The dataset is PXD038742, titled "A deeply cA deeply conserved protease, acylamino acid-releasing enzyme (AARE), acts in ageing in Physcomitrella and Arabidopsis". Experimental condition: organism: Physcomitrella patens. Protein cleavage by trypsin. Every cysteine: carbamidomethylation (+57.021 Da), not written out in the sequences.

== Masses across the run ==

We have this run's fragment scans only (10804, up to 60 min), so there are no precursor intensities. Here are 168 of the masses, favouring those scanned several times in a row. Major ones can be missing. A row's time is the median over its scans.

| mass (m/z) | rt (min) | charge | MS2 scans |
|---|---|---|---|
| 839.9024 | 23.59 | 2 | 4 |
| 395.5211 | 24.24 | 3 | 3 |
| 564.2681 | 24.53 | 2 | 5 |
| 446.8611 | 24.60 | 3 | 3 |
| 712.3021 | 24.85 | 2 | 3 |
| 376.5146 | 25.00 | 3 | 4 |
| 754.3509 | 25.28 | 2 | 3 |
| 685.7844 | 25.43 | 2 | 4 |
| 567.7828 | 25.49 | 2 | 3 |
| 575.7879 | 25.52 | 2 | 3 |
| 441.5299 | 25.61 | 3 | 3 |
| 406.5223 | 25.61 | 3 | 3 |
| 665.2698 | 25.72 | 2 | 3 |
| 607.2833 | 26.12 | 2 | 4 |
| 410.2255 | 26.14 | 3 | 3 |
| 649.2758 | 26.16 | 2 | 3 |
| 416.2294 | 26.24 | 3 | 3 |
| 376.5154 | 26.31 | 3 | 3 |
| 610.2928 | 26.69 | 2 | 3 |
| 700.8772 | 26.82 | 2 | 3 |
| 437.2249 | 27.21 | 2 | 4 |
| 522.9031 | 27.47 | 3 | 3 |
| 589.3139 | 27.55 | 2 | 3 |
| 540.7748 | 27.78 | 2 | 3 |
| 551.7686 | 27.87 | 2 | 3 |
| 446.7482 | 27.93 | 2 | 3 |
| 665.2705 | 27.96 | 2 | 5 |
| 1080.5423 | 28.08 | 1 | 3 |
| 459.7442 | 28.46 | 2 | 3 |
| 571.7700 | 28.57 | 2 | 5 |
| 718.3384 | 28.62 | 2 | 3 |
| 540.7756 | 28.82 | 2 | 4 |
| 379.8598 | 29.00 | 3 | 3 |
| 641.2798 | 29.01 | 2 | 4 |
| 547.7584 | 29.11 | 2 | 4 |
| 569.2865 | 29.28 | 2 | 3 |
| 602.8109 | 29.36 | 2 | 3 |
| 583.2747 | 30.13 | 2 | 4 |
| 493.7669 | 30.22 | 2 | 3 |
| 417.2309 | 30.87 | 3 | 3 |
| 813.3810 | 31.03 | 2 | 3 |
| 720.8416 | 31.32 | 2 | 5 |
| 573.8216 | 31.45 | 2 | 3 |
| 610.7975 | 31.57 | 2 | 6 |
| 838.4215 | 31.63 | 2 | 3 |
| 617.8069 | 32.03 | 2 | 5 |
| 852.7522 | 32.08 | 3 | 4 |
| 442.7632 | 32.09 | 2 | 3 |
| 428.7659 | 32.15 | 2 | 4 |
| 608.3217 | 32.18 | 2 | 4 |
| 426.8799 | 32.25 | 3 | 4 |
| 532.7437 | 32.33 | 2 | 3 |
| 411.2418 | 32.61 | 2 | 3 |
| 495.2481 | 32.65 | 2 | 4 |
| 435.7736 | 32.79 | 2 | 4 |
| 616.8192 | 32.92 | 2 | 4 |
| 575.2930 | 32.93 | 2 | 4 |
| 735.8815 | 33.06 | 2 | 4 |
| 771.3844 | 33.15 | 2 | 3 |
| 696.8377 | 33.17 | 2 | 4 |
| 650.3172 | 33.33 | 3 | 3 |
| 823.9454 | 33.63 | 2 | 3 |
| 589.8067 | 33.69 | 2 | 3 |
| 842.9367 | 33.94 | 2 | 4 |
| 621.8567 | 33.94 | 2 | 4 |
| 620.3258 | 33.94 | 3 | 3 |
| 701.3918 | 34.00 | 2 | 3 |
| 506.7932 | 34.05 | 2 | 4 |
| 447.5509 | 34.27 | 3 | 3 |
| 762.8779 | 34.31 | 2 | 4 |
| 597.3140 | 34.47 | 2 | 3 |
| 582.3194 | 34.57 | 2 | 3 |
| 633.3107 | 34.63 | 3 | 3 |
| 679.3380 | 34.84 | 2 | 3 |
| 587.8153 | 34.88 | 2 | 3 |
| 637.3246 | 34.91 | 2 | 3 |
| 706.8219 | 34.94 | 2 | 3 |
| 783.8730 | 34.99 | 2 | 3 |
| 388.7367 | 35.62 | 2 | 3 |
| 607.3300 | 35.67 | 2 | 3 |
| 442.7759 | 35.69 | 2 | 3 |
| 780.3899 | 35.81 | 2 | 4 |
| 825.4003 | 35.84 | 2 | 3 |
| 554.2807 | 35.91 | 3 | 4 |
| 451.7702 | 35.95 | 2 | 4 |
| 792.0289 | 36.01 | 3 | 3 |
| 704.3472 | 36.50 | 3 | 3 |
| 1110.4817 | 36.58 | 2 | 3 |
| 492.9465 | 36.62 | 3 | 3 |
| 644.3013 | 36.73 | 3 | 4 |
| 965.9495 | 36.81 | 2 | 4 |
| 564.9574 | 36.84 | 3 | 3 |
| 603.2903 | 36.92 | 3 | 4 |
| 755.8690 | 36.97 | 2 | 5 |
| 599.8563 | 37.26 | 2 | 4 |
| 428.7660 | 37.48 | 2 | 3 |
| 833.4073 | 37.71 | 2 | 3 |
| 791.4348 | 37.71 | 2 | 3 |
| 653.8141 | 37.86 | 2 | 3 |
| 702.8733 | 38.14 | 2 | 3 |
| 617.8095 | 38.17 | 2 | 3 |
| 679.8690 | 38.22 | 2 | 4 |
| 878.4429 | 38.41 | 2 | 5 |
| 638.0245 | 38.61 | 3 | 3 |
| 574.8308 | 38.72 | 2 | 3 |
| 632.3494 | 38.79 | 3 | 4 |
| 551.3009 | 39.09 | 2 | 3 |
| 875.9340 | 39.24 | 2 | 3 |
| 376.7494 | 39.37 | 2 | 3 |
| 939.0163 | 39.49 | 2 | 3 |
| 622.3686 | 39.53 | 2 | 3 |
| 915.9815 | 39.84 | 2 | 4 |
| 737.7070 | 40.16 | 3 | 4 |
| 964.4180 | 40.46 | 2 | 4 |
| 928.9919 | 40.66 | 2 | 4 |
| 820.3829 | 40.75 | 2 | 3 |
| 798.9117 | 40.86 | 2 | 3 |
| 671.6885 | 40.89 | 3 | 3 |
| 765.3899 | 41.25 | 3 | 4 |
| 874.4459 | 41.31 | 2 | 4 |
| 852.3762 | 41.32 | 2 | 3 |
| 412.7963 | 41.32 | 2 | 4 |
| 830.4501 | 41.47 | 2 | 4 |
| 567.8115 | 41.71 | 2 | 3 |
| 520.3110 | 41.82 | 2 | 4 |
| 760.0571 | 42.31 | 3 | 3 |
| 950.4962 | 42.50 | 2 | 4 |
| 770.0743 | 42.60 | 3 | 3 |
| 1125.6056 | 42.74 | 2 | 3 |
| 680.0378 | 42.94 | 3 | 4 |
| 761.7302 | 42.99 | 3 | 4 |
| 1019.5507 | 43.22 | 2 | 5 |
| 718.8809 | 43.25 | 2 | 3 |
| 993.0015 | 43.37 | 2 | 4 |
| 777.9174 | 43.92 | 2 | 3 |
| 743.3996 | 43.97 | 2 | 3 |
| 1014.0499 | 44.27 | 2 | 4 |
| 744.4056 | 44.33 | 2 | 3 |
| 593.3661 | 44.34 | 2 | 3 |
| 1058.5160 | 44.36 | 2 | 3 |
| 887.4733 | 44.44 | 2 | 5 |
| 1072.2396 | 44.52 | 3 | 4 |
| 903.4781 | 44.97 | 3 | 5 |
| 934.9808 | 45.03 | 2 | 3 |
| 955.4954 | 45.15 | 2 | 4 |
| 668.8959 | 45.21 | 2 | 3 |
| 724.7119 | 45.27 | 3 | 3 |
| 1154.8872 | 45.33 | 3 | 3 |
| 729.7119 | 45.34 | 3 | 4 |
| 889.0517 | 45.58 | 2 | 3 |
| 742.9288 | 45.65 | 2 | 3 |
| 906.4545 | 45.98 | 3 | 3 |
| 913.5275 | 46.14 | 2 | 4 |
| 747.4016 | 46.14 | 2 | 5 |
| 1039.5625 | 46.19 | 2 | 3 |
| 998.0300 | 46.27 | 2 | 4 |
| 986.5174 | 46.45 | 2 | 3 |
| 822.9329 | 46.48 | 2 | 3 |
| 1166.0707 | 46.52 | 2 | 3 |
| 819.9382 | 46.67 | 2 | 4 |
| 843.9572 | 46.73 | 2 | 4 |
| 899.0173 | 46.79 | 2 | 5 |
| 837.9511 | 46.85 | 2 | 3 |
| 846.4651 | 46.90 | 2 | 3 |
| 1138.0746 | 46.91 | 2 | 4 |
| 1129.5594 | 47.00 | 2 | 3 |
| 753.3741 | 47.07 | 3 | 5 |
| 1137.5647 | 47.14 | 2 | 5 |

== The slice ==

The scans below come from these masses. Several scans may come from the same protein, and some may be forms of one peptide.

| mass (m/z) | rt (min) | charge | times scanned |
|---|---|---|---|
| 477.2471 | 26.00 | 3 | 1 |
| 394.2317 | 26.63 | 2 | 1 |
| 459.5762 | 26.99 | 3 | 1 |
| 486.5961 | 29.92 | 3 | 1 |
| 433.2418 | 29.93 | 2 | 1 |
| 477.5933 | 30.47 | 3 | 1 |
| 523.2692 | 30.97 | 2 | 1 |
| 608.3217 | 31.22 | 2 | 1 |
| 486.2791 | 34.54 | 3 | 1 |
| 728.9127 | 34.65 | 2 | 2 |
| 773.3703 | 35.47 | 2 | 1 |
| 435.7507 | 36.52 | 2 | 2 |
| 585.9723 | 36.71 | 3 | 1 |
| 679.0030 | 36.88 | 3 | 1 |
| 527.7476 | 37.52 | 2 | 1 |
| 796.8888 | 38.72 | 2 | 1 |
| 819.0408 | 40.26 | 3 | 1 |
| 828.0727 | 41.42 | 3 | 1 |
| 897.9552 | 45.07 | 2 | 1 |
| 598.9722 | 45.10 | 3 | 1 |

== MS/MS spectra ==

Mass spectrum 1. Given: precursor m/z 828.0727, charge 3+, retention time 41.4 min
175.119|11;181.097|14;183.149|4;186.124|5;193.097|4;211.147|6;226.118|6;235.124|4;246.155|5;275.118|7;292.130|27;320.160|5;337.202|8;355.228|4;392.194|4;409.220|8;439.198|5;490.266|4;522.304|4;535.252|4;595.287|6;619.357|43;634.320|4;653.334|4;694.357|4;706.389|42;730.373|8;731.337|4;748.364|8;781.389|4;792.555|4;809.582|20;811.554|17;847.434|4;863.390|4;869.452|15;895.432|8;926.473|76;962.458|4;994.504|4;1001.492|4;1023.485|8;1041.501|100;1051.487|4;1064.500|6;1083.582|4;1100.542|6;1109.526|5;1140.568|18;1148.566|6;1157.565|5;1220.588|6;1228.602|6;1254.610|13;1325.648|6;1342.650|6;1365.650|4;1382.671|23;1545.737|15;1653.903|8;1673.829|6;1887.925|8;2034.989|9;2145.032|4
Proposed peptide: GVYQFVDKYGANVDGYSPIYAR [99%]
From: Photosystem II 10 kDa polypeptide, chloroplastic (LOC112293479, A0A7I4B428, Physcomitrium patens)
Identified fragments: y1 = 175.119; y2 = 246.155; YQ internal = 292.130; b3 = 320.160; y3-NH3 = 392.194; y3 = 409.220; YQF internal = 439.198; FVDK internal = 490.266; y4 = 522.304; b5 = 595.287; y5 = 619.357; b6 = 694.357; y6 = 706.389; y7 = 869.452; y8 = 926.473; y9-H2O = 1023.485; y9 = 1041.501; b9 = 1100.542; y10 = 1140.568; b10 = 1157.565; b11 = 1228.602; y11 = 1254.610; y12 = 1325.648; b12 = 1342.650; y13-NH3 = 1365.650; y13 = 1382.671; y14 = 1545.737; y15 = 1673.829; y17 = 1887.925; y18 = 2034.989; y19-H2O = 2145.032

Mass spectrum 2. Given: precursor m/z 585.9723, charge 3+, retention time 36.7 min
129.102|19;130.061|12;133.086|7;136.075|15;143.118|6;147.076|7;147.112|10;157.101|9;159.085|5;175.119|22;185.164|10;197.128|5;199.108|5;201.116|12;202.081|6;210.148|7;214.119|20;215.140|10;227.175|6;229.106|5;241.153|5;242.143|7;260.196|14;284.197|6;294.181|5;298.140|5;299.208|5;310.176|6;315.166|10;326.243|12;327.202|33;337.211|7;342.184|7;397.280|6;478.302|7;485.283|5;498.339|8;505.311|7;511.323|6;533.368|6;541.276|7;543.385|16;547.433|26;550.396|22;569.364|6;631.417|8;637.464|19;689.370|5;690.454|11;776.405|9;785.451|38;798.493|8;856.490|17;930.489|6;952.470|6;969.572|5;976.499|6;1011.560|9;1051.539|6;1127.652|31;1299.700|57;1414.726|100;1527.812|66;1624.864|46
Proposed peptide: MPIDGDVTESGRPLLR [99%]
From: Zeaxanthin epoxidase, chloroplastic (LOC112289573, A0A2K1JQJ3, Physcomitrium patens)
Identified fragments: y1 = 175.119; b3 = 342.184; y4 = 498.339; y7 = 798.493; y9-NH3 = 1011.560; y10 = 1127.652; y12 = 1299.700; y13 = 1414.726; y14 = 1527.812; y15 = 1624.864

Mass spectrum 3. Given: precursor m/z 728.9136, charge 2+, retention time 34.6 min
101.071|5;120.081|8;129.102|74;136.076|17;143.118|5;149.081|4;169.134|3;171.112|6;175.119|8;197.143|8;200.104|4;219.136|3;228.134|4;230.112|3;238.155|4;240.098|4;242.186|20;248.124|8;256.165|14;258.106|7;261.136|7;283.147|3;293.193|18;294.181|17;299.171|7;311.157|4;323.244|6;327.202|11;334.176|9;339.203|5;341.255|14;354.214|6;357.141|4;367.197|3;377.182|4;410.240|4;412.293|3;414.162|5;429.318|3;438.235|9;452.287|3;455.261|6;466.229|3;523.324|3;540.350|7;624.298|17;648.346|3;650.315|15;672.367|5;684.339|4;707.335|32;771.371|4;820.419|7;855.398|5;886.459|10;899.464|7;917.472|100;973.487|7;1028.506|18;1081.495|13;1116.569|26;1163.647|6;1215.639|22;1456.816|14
Proposed peptide: LKVAQPLGPSGDFK [70%]; or IKVAQPLGPSGDFK [30%]
Leucine and isoleucine cannot be told apart here.
From: Photosystem II 10 kDa polypeptide, chloroplastic (LOC112293479, A0A7I4B428, Physcomitrium patens)
Identified fragments for the first candidate: Q immonium = 101.071; F immonium = 120.081; y1-H2O = 129.102; VA-CO internal = 143.118; VA internal = 171.112; AQ internal = 200.104; b2 = 242.186; y2 = 294.181; VAQ internal = 299.171; b3-H2O = 323.244; QPL internal = 339.203; b3 = 341.255; PSGD internal = 357.141; AQPL internal = 410.240; b4 = 412.293; y4 = 466.229; b5-NH3 = 523.324; b5 = 540.350; y6 = 650.315; y13 2+ = 672.367; y7 = 707.335; y8 = 820.419; y9-H2O = 899.464; y9 = 917.472; y10-NH3 = 1028.506; y11 = 1116.569; b12 = 1163.647; y12 = 1215.639; precursor = 1456.816

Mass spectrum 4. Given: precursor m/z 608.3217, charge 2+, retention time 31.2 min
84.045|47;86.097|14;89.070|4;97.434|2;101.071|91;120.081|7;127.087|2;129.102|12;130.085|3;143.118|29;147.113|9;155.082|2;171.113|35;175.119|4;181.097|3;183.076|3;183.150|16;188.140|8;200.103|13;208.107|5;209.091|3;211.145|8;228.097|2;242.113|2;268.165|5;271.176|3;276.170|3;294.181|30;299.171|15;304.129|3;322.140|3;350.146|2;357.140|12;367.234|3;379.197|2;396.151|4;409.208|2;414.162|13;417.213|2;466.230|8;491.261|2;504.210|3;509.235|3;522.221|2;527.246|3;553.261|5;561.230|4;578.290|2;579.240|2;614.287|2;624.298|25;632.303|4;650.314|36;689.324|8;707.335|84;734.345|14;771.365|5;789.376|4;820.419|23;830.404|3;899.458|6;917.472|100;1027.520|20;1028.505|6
Proposed peptide: VAQPLGPSGDFK [99%]
From: Photosystem II 10 kDa polypeptide, chloroplastic (LOC112293479, A0A7I4B428, Physcomitrium patens)
Identified fragments: Q-NH3 immonium = 84.045; L/I immonium = 86.097; Q immonium = 101.071; F immonium = 120.081; GP-CO internal = 127.087; y1-H2O = 129.102; y1-NH3 = 130.085; a2 = 143.118; y1 = 147.113; GP internal = 155.082; b2 = 171.113; PL-CO internal = 183.150; AQ internal = 200.103; PL internal = 211.145; GPS internal = 242.113; PLG internal = 268.165; a3 = 271.176; y2-H2O = 276.170; y2 = 294.181; b3 = 299.171; PSGD internal = 357.140; b4-NH3 = 379.197; y3 = 409.208; y4 = 466.230; PSGDF internal = 504.210; y5 = 553.261; y6-H2O = 632.303; y6 = 650.314; y7-H2O = 689.324; y7 = 707.335; y8 = 820.419; y9-H2O = 899.458; y9 = 917.472; y10-H2O = 1027.520; y10-NH3 = 1028.505

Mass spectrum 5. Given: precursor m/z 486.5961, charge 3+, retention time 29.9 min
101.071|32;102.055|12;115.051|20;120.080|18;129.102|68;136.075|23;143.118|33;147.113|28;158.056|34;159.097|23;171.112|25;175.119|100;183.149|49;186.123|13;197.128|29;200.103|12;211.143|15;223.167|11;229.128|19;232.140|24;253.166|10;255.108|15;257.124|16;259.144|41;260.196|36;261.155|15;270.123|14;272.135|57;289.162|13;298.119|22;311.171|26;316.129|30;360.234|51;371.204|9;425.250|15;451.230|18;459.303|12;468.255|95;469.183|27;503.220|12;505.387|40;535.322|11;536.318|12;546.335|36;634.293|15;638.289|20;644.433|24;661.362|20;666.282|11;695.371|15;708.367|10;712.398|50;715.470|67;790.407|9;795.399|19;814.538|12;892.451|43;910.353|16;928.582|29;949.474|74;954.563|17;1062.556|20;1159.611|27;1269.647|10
Relative to scan 4, this peptide measures about 242.14 Da heavier. The peaks in common include scan 4's b2 and y1. Moved by the same mass: that scan's y2 to 536.318 (y4 here), y4 to 708.367 (y6 here), y5 to 795.399 (y7 here), y6 to 892.451 (y8 here), y7 to 949.474 (y9 here).
Proposed peptide: VAQPLGPSGDFKNK [99%]
From: Photosystem II 10 kDa polypeptide, chloroplastic (LOC112293479, A0A7I4B428, Physcomitrium patens)
Identified fragments: Q immonium = 101.071; F immonium = 120.080; y1-H2O = 129.102; a2 = 143.118; y1 = 147.113; b2 = 171.112; y2 = 261.155; y4 = 536.318; y6 = 708.367; b9-NH3 = 790.407; y7 = 795.399; y8 = 892.451; y9 = 949.474; y10 = 1062.556; y11 = 1159.611; y12-H2O = 1269.647

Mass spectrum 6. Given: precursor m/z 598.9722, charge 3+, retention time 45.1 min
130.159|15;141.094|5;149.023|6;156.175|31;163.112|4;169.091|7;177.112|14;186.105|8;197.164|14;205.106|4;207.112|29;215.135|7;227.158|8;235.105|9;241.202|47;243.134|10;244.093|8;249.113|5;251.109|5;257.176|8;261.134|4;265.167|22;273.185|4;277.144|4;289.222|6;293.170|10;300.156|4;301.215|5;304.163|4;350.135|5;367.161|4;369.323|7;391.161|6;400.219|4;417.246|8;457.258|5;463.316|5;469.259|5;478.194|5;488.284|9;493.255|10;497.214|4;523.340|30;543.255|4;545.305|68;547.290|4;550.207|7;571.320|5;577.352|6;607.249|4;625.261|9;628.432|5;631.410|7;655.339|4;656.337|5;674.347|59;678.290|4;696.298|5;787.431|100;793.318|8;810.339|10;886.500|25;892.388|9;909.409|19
Proposed peptide: SFDQFANVVLEGALER [99%]
From: U6 snRNA-associated Sm-like protein LSm1 (LOC112289996, A9S414, Physcomitrium patens)
Identified fragments: a2 = 207.112; b2 = 235.105; LE internal = 243.134; DQ internal = 244.093; LEG internal = 300.156; y2 = 304.163; b3 = 350.135; FDQ internal = 391.161; y3-NH3 = 400.219; y3 = 417.246; b4 = 478.194; y4 = 488.284; y5 = 545.305; b5-H2O = 607.249; b5 = 625.261; y6-H2O = 656.337; y6 = 674.347; b6-H2O = 678.290; b6 = 696.298; y7 = 787.431; b7-NH3 = 793.318; b7 = 810.339; y8 = 886.500; b8-NH3 = 892.388; b8 = 909.409

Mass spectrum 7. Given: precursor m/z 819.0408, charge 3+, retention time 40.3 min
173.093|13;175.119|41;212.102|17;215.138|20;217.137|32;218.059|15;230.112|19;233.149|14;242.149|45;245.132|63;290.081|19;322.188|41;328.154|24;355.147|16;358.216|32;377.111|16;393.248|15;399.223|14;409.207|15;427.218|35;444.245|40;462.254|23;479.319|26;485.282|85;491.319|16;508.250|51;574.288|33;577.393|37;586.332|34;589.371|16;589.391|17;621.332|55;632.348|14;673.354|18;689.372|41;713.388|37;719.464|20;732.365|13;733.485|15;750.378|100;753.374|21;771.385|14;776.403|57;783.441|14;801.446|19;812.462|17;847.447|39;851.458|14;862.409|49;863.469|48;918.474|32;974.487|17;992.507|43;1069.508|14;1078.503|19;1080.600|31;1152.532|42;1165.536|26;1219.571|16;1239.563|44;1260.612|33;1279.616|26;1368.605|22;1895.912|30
Proposed peptide: EDSKPTIVGCESCEIELGEFR [99%]
From: Zeaxanthin epoxidase, chloroplastic (LOC112289573, A0A2K1JQJ3, Physcomitrium patens)
Identified fragments: y1 = 175.119; y2 = 322.188; CES internal = 377.111; b8-NH3 2+ = 427.218; y4 = 508.250; y5 = 621.332; y6-H2O = 732.365; y6 = 750.378; b7-H2O = 753.374; b7 = 771.385; y7 = 863.469; y8-H2O = 974.487; y8 = 992.507; b10-H2O = 1069.508; y9 = 1152.532; y10 = 1239.563; y11 = 1368.605

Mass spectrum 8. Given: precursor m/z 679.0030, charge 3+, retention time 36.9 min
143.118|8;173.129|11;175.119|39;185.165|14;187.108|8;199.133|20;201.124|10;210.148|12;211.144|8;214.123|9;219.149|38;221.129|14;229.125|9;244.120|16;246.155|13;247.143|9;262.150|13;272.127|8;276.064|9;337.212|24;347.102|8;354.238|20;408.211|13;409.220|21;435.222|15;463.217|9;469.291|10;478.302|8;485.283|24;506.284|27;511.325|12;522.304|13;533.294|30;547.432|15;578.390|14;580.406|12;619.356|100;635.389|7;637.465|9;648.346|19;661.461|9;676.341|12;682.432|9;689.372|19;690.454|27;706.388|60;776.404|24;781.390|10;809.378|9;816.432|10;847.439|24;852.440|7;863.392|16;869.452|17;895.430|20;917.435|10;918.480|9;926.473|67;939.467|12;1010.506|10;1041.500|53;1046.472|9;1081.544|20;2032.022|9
Compared with scan 1, the neutral mass is about 447.21 Da lighter. Recurring here: scan 1's y2, y3, y4, y5, y6, y7, y8 and y9. Shifted by that mass: that scan's b6 to 247.143 (b2 here), b11 to 781.390 (b7 here), b12 to 895.430 (b8 here).
Proposed peptide: FVDKYGANVDGYSPIYAR [99%]
From: Photosystem II 10 kDa polypeptide, chloroplastic (LOC112293479, A0A7I4B428, Physcomitrium patens)
Identified fragments: y1 = 175.119; PI internal = 211.144; a2 = 219.149; y2 = 246.155; b2 = 247.143; y3 = 409.220; y4 = 522.304; y5 = 619.356; y6 = 706.388; b7 = 781.390; y7 = 869.452; b8 = 895.430; y8 = 926.473; y9 = 1041.500

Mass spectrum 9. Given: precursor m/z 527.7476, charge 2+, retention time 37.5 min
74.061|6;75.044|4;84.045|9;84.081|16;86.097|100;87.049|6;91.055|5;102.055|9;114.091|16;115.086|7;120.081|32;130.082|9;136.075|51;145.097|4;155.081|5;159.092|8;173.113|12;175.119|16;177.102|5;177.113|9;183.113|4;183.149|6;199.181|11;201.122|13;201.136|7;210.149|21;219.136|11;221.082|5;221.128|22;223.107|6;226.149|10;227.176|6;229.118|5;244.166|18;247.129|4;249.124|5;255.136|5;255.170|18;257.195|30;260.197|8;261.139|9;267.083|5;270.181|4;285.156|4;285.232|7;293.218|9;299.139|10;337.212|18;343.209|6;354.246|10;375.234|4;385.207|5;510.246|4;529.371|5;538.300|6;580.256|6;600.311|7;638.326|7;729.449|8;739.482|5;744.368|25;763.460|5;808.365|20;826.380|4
Proposed peptide: RM[+15.9949]EFLDID [85%]
From: U6 snRNA-associated Sm-like protein LSm1 (LOC112289996, A9S414, Physcomitrium patens)
Identified fragments: E-H2O immonium = 84.045; L/I immonium = 86.097; E immonium = 102.055; F immonium = 120.081; y2-H2O = 229.118; y2 = 247.129; b4 = 580.256; b6-CH4SO = 744.368; b6 = 808.365

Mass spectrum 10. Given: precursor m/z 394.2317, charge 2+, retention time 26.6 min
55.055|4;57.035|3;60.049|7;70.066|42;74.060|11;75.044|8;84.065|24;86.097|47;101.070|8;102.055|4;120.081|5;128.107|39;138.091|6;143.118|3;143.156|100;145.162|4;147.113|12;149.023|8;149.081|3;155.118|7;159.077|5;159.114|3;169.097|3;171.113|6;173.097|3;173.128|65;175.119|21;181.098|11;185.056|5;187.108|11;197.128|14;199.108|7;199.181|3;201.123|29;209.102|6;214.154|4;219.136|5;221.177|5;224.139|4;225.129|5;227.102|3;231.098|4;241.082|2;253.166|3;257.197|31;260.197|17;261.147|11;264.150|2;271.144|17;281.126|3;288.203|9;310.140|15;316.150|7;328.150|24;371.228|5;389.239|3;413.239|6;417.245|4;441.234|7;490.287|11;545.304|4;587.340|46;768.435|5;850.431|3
Proposed peptide: VTPTEIK [95%]
From: U6 snRNA-associated Sm-like protein LSm1 (LOC112289996, A9S414, Physcomitrium patens)
Identified fragments: P immonium = 70.066; T immonium = 74.060; L/I immonium = 86.097; E immonium = 102.055; y1 = 147.113; a2 = 173.128; b2 = 201.123; y2 = 260.197; PTE-H2O internal = 310.140; PTE internal = 328.150; y3-H2O = 371.228; y3 = 389.239; PTEI internal = 441.234; y4 = 490.287; y5 = 587.340

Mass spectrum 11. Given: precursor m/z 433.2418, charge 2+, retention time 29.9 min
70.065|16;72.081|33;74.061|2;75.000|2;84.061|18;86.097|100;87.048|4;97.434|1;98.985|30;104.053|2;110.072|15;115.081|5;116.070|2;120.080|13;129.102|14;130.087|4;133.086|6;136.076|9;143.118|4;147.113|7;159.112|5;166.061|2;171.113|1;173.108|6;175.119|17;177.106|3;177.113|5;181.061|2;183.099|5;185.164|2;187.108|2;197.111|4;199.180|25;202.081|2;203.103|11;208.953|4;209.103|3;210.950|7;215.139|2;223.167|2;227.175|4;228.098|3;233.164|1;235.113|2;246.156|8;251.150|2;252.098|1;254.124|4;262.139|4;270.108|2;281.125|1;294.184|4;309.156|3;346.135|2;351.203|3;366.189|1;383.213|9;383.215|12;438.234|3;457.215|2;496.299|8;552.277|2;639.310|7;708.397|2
Proposed peptide: LLSNSGFK [99%]
From: Rhodanese domain-containing protein (LOC112291927, A0A2K1JJ62, Physcomitrium patens)
Identified fragments: L/I immonium = 86.097; F immonium = 120.080; y1-H2O = 129.102; y1-NH3 = 130.087; y1 = 147.113; a2 = 199.180; b2 = 227.175; y2 = 294.184; SNSG internal = 346.135; y3 = 351.203; y4 = 438.234; y5 = 552.277; y6 = 639.310

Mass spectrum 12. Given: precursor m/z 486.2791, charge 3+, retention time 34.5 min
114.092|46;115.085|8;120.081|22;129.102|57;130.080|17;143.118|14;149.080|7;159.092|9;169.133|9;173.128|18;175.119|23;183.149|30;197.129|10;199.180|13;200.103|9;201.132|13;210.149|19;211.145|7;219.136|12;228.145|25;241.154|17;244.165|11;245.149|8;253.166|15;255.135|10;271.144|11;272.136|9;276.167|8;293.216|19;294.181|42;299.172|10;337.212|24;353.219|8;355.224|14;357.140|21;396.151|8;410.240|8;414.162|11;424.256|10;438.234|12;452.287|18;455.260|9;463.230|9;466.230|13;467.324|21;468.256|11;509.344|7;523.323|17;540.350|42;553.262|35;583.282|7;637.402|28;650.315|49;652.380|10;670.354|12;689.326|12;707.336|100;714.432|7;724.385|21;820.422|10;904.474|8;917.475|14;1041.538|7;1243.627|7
Against scan 4, this peptide measures about 241.19 Da heavier. The peaks in common include that scan's y2, y4, y5, y6, y7, y8 and y9. Shifted by that mass: scan 4's b3 to 540.350 (b5 here).
Proposed peptide: LKVAQPLGPSGDFK [70%]; or IKVAQPLGPSGDFK [30%]
Leucine and isoleucine cannot be told apart here.
From: Photosystem II 10 kDa polypeptide, chloroplastic (LOC112293479, A0A7I4B428, Physcomitrium patens)
Identified fragments for the first candidate: F immonium = 120.081; y1-H2O = 129.102; y2 = 294.181; VAQ internal = 299.172; PSGD internal = 357.140; AQPL internal = 410.240; y4 = 466.230; b5-NH3 = 523.323; b5 = 540.350; y5 = 553.262; b6 = 637.402; y6 = 650.315; y7-H2O = 689.326; y7 = 707.336; y8 = 820.422; y9 = 917.475

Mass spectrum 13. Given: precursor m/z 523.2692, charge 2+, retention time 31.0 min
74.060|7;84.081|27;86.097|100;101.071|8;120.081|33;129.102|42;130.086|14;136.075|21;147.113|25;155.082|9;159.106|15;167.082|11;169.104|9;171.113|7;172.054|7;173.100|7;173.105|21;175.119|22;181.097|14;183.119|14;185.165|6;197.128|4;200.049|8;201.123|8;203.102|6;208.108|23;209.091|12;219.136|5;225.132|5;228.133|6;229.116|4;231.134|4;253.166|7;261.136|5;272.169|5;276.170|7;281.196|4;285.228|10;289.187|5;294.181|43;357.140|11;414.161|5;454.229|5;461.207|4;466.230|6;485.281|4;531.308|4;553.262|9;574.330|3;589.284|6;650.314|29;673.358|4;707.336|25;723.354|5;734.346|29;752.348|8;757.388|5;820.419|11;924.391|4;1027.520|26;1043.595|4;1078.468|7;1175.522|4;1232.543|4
Compared with scan 4, this peptide measures about 170.11 Da lighter. The peaks in common include scan 4's y1, y2, y4, y5, y6, y7 and y8.
Proposed peptide: QPLGPSGDFK [99%]
From: Photosystem II 10 kDa polypeptide, chloroplastic (LOC112293479, A0A7I4B428, Physcomitrium patens)
Identified fragments: K-NH3 immonium = 84.081; L/I immonium = 86.097; a1 = 101.071; F immonium = 120.081; y1-H2O = 129.102; y1-NH3 = 130.086; y1 = 147.113; GP internal = 155.082; LG internal = 171.113; b2-H2O = 208.108; b2-NH3 = 209.091; y2-H2O = 276.170; y2 = 294.181; PSGD internal = 357.140; y4 = 466.230; y5 = 553.262; y6 = 650.314; y7 = 707.336; b8-H2O = 734.346; y8 = 820.419

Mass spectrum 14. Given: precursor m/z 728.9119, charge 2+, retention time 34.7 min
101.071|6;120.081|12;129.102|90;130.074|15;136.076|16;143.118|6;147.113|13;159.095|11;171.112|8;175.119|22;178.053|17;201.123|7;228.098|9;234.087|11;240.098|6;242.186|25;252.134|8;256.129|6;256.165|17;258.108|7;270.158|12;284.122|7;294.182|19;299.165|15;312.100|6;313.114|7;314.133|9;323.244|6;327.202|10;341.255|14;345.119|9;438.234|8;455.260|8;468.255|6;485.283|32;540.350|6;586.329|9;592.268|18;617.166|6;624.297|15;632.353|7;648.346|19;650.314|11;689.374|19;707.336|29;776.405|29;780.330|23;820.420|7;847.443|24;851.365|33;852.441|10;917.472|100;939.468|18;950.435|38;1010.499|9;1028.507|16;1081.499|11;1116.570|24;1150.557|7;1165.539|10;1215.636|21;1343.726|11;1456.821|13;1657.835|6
Against scan 4, the neutral mass is about 241.18 Da heavier. The peaks in common include that scan's y1, y2, y6, y7, y8 and y9. Moved by the same mass: scan 4's b3 to 540.350 (b5 here).
Proposed peptide: LKVAQPLGPSGDFK [70%]; or IKVAQPLGPSGDFK [30%]
Leucine and isoleucine cannot be told apart here.
From: Photosystem II 10 kDa polypeptide, chloroplastic (LOC112293479, A0A7I4B428, Physcomitrium patens)
Identified fragments for the first candidate: Q immonium = 101.071; F immonium = 120.081; y1-H2O = 129.102; y1 = 147.113; b2 = 242.186; y2 = 294.182; b3-H2O = 323.244; b3 = 341.255; b5 = 540.350; y6 = 650.314; y7 = 707.336; y8 = 820.420; y9 = 917.472; y10-NH3 = 1028.507; y11 = 1116.570; y12 = 1215.636; y13 = 1343.726; precursor = 1456.821

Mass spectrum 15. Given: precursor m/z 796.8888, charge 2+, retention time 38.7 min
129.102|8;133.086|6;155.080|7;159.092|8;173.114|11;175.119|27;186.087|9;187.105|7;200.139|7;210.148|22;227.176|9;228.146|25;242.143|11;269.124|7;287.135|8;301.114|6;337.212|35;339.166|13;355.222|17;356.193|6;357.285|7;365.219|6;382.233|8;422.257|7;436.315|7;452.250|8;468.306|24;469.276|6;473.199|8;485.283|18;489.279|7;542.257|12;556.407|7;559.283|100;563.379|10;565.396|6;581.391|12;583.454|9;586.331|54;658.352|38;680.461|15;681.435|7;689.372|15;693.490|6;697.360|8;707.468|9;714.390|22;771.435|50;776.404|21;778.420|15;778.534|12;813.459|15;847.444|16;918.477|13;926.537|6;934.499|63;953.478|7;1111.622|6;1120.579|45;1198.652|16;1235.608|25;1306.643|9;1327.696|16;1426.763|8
Proposed peptide: ATNADWYLVPASER [99%]
From: Zeaxanthin epoxidase, chloroplastic (LOC112289573, A0A2K1JQJ3, Physcomitrium patens)
Identified fragments: b2-H2O = 155.080; W immonium = 159.092; y1 = 175.119; b3-H2O = 269.124; b3 = 287.135; NAD internal = 301.114; b5 = 473.199; y5-NH3 = 542.257; y5 = 559.283; y6 = 658.352; y7 = 771.435; y8 = 934.499; y9 = 1120.579; y10 = 1235.608; y11 = 1306.643

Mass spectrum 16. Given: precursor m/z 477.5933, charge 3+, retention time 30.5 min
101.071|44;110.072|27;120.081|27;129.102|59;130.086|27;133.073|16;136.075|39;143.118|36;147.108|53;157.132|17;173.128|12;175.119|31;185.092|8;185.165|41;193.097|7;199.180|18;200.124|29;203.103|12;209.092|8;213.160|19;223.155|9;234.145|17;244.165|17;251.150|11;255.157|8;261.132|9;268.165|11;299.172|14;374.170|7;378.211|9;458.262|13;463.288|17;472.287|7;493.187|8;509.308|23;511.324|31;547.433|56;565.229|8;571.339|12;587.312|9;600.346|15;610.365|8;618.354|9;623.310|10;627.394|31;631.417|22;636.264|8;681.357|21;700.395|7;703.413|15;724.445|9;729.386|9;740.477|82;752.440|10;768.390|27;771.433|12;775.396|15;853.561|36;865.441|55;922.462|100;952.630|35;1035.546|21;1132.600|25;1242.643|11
Against scan 4, this peptide measures about 215.13 Da heavier. The peaks in common include scan 4's b3. Shifted by that mass: scan 4's y4 to 681.357 (y6 here), y5 to 768.390 (y7 here), y6 to 865.441 (y8 here), y8 to 1035.546 (y10 here), y9 to 1132.600 (y11 here).
Proposed peptide: VAQPLGPSGDFKSK [99%]
From: a variant or close relative of Photosystem II 10 kDa polypeptide, chloroplastic (LOC112293479, A0A7I4B428, Physcomitrium patens)
Identified fragments: Q immonium = 101.071; F immonium = 120.081; y1-H2O = 129.102; y1-NH3 = 130.086; a2 = 143.118; y2 = 234.145; y4 2+ = 255.157; PLG internal = 268.165; b3 = 299.172; b4-H2O = 378.211; b5 = 509.308; y6 = 681.357; y7 = 768.390; y8 = 865.441; b10 = 922.462; y10 = 1035.546; y11 = 1132.600; y12-H2O = 1242.643

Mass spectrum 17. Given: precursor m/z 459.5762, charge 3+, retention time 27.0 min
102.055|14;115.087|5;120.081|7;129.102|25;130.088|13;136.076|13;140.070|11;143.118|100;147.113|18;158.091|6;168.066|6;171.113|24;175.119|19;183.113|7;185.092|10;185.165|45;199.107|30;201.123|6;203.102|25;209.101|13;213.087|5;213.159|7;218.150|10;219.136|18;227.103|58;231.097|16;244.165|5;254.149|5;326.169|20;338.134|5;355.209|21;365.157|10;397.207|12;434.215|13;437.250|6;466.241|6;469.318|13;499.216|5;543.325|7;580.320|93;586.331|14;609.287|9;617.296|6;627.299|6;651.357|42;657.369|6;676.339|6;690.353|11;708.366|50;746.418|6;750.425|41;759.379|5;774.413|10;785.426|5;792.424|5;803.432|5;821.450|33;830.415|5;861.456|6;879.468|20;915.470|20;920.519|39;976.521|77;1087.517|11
Proposed peptide: AVTEPEVAPQHAK [99%]
From: Zeaxanthin epoxidase, chloroplastic (LOC112289573, A0A2K1JQJ3, Physcomitrium patens)
Identified fragments: E immonium = 102.055; y1-H2O = 129.102; y1-NH3 = 130.088; a2 = 143.118; y1 = 147.113; b2 = 171.113; EP-CO internal = 199.107; y2-NH3 = 201.123; TE-CO internal = 203.102; TE-H2O internal = 213.087; y2 = 218.150; EP internal = 227.103; TE internal = 231.097; a3 = 244.165; b3-H2O = 254.149; PEV internal = 326.169; y3 = 355.209; PEVA internal = 397.207; APQH internal = 434.215; y4-NH3 = 466.241; y5 = 580.320; b6-H2O = 609.287; b6 = 627.299; y6 = 651.357; y7 = 750.425; y8-H2O = 861.456; y8 = 879.468; y9 = 976.521

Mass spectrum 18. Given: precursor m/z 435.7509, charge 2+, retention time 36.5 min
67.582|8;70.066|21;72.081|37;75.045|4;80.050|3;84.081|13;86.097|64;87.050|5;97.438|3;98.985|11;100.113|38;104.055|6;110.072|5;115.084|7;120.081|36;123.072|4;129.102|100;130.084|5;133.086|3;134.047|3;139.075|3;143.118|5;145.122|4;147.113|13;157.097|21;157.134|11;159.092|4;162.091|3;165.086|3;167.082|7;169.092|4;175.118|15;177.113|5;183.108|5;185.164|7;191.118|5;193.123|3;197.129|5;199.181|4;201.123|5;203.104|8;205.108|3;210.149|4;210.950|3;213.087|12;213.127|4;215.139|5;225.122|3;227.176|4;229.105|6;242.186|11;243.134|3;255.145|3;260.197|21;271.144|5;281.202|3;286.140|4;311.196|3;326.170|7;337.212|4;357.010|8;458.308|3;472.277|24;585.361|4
Proposed peptide: GVELPDLK [99%]
From: Rhodanese domain-containing protein (LOC112291927, A0A2K1JJ62, Physcomitrium patens)
Identified fragments: P immonium = 70.066; V immonium = 72.081; K-NH3 immonium = 84.081; L/I immonium = 86.097; a2 = 129.102; y1-NH3 = 130.084; y1 = 147.113; b2 = 157.097; PD internal = 213.087; EL-CO internal = 215.139; EL-H2O internal = 225.122; y2-H2O = 242.186; EL internal = 243.134; y2 = 260.197; b3 = 286.140; LPD internal = 326.170; y4 = 472.277; y5 = 585.361

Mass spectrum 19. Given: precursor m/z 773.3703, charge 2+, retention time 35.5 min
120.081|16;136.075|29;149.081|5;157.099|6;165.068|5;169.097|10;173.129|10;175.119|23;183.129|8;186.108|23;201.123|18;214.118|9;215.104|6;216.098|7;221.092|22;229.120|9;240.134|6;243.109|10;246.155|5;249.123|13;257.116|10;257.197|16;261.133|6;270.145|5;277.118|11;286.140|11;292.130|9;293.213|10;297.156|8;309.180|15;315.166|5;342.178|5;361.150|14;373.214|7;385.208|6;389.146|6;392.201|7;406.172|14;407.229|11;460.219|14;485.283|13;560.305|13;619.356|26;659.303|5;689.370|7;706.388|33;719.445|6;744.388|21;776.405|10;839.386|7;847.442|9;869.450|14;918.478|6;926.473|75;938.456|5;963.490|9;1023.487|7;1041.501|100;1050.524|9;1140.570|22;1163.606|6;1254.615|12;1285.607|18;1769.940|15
Relative to scan 8, this peptide measures about 489.26 Da lighter. Shared peaks include that scan's y1, y2, y5, y6, y7, y8 and y9. Moved by the same mass: scan 8's b7 to 292.130 (b3 here), b8 to 406.172 (b4 here).
Proposed peptide: YGANVDGYSPIYAR [99%]
From: Photosystem II 10 kDa polypeptide, chloroplastic (LOC112293479, A0A7I4B428, Physcomitrium patens)
Identified fragments: Y immonium = 136.075; y1 = 175.119; NV internal = 214.118; VD internal = 215.104; b2 = 221.092; GAN internal = 243.109; y2 = 246.155; b3 = 292.130; GANV internal = 342.178; b4-NH3 = 389.146; b4 = 406.172; y5 = 619.356; y6 = 706.388; y7 = 869.450; y8 = 926.473; y9-H2O = 1023.487; y9 = 1041.501; y10 = 1140.570; y11 = 1254.615

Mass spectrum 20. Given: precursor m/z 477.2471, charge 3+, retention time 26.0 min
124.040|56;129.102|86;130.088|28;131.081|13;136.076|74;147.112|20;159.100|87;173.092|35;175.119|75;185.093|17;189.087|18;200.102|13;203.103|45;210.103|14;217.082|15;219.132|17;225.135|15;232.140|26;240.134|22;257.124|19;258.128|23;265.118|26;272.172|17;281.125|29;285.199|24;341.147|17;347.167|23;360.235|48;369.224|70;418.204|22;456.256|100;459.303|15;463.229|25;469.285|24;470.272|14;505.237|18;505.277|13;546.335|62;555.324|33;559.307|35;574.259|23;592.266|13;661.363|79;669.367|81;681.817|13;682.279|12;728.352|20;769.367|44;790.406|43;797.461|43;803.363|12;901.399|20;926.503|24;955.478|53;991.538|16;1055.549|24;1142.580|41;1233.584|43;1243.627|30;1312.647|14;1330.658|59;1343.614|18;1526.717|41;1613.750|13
Proposed peptide: VSTSEEKNVSPPR [99%]
From: Zeaxanthin epoxidase, chloroplastic (LOC112289573, A0A2K1JQJ3, Physcomitrium patens)
Identified fragments: y1 = 175.119; y2 = 272.172; y3 = 369.224; y4 = 456.256; y5 = 555.324; y6 = 669.367; y7 = 797.461; y8 = 926.503; y9 = 1055.549; y10 = 1142.580; y11 = 1243.627; y12-H2O = 1312.647; y12 = 1330.658

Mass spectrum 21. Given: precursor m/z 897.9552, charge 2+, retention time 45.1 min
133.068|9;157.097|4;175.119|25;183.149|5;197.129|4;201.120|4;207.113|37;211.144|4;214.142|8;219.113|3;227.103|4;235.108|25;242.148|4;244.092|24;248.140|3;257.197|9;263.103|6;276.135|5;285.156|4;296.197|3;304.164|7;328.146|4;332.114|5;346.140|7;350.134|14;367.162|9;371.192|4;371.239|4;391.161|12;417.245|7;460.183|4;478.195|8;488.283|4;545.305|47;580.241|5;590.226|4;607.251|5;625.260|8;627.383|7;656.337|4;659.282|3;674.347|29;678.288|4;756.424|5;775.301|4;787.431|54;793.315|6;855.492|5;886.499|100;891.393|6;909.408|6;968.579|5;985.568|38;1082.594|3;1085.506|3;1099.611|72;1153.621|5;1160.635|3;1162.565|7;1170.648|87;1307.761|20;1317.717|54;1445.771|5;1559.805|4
Same neutral mass as scan 6, at another charge and at about the same time. The peaks in common include scan 6's b8, y2, y3, y4, y5, y6, y7 and y8.
Proposed peptide: SFDQFANVVLEGALER [99%]
From: U6 snRNA-associated Sm-like protein LSm1 (LOC112289996, A9S414, Physcomitrium patens)
Identified fragments: y1 = 175.119; a2 = 207.113; FA internal = 219.113; b2 = 235.108; GAL internal = 242.148; DQ internal = 244.092; QF-CO internal = 248.140; FD internal = 263.103; QF internal = 276.135; ANV internal = 285.156; y2 = 304.164; b3 = 350.134; LEGA internal = 371.192; FDQ internal = 391.161; y3 = 417.245; b4-H2O = 460.183; b4 = 478.195; y4 = 488.283; y5 = 545.305; b5-H2O = 607.251; b5 = 625.260; y6-H2O = 656.337; y6 = 674.347; b6-H2O = 678.288; y7 = 787.431; b7-NH3 = 793.315; y8 = 886.499; b8-H2O = 891.393; b8 = 909.408; y9 = 985.568; y10-NH3 = 1082.594; y10 = 1099.611; y11-NH3 = 1153.621; y11 = 1170.648; y12 = 1317.717; y13 = 1445.771

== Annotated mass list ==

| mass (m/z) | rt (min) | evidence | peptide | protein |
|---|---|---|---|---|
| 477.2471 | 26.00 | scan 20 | VSTSEEKNVSPPR | Zeaxanthin epoxidase, chloroplastic (A0A2K1JQJ3) |
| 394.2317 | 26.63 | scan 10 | VTPTEIK | U6 snRNA-associated Sm-like protein LSm1 (A9S414) |
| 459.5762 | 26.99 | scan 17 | AVTEPEVAPQHAK | Zeaxanthin epoxidase, chloroplastic (A0A2K1JQJ3) |
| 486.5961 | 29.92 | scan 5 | VAQPLGPSGDFKNK | Photosystem II 10 kDa polypeptide, chloroplastic (A0A7I4B428) |
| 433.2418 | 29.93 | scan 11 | LLSNSGFK | Rhodanese domain-containing protein (A0A2K1JJ62) |
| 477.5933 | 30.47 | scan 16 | VAQPLGPSGDFKSK | a variant or close relative of Photosystem II 10 kDa polypeptide, chloroplastic (A0A7I4B428) |
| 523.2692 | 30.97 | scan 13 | QPLGPSGDFK | Photosystem II 10 kDa polypeptide, chloroplastic (A0A7I4B428) |
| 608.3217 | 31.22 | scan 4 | VAQPLGPSGDFK | Photosystem II 10 kDa polypeptide, chloroplastic (A0A7I4B428) |
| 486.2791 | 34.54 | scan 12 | LKVAQPLGPSGDFK (I or L uncertain) | Photosystem II 10 kDa polypeptide, chloroplastic (A0A7I4B428) |
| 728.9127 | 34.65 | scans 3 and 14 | LKVAQPLGPSGDFK (I or L uncertain) | Photosystem II 10 kDa polypeptide, chloroplastic (A0A7I4B428) |
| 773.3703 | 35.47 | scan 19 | YGANVDGYSPIYAR | Photosystem II 10 kDa polypeptide, chloroplastic (A0A7I4B428) |
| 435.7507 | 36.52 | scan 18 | GVELPDLK | Rhodanese domain-containing protein (A0A2K1JJ62) |
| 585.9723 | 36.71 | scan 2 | MPIDGDVTESGRPLLR | Zeaxanthin epoxidase, chloroplastic (A0A2K1JQJ3) |
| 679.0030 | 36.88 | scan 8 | FVDKYGANVDGYSPIYAR | Photosystem II 10 kDa polypeptide, chloroplastic (A0A7I4B428) |
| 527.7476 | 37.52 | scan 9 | RM[+15.9949]EFLDID | U6 snRNA-associated Sm-like protein LSm1 (A9S414) |
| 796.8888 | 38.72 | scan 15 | ATNADWYLVPASER | Zeaxanthin epoxidase, chloroplastic (A0A2K1JQJ3) |
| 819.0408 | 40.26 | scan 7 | EDSKPTIVGCESCEIELGEFR | Zeaxanthin epoxidase, chloroplastic (A0A2K1JQJ3) |
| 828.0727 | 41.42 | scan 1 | GVYQFVDKYGANVDGYSPIYAR | Photosystem II 10 kDa polypeptide, chloroplastic (A0A7I4B428) |
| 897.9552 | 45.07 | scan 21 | SFDQFANVVLEGALER | U6 snRNA-associated Sm-like protein LSm1 (A9S414) |
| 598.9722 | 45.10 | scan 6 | SFDQFANVVLEGALER | U6 snRNA-associated Sm-like protein LSm1 (A9S414) |

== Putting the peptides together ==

- Scans 1, 3, 4, 5, 8, 12, 13, 14, 16 and 19: 8 peptides of Photosystem II 10 kDa polypeptide, chloroplastic (LOC112293479, A0A7I4B428, Physcomitrium patens) or of its close relatives.
- Scans 2, 7, 15, 17 and 20: 5 peptides of Zeaxanthin epoxidase, chloroplastic (LOC112289573, A0A2K1JQJ3, Physcomitrium patens). These scans cover residues 81-93, 539-568 and 572-605 of its 685 residues.
- Scans 6, 9, 10 and 21: 3 peptides of U6 snRNA-associated Sm-like protein LSm1 (LOC112289996, A9S414, Physcomitrium patens). These scans cover residues 38-53, 95-101 and 120-127 of its 127 residues.
- Scans 11 and 18: 2 peptides of Rhodanese domain-containing protein (LOC112291927, A0A2K1JJ62, Physcomitrium patens). These scans cover residues 228-235 and 425-432 of its 713 residues.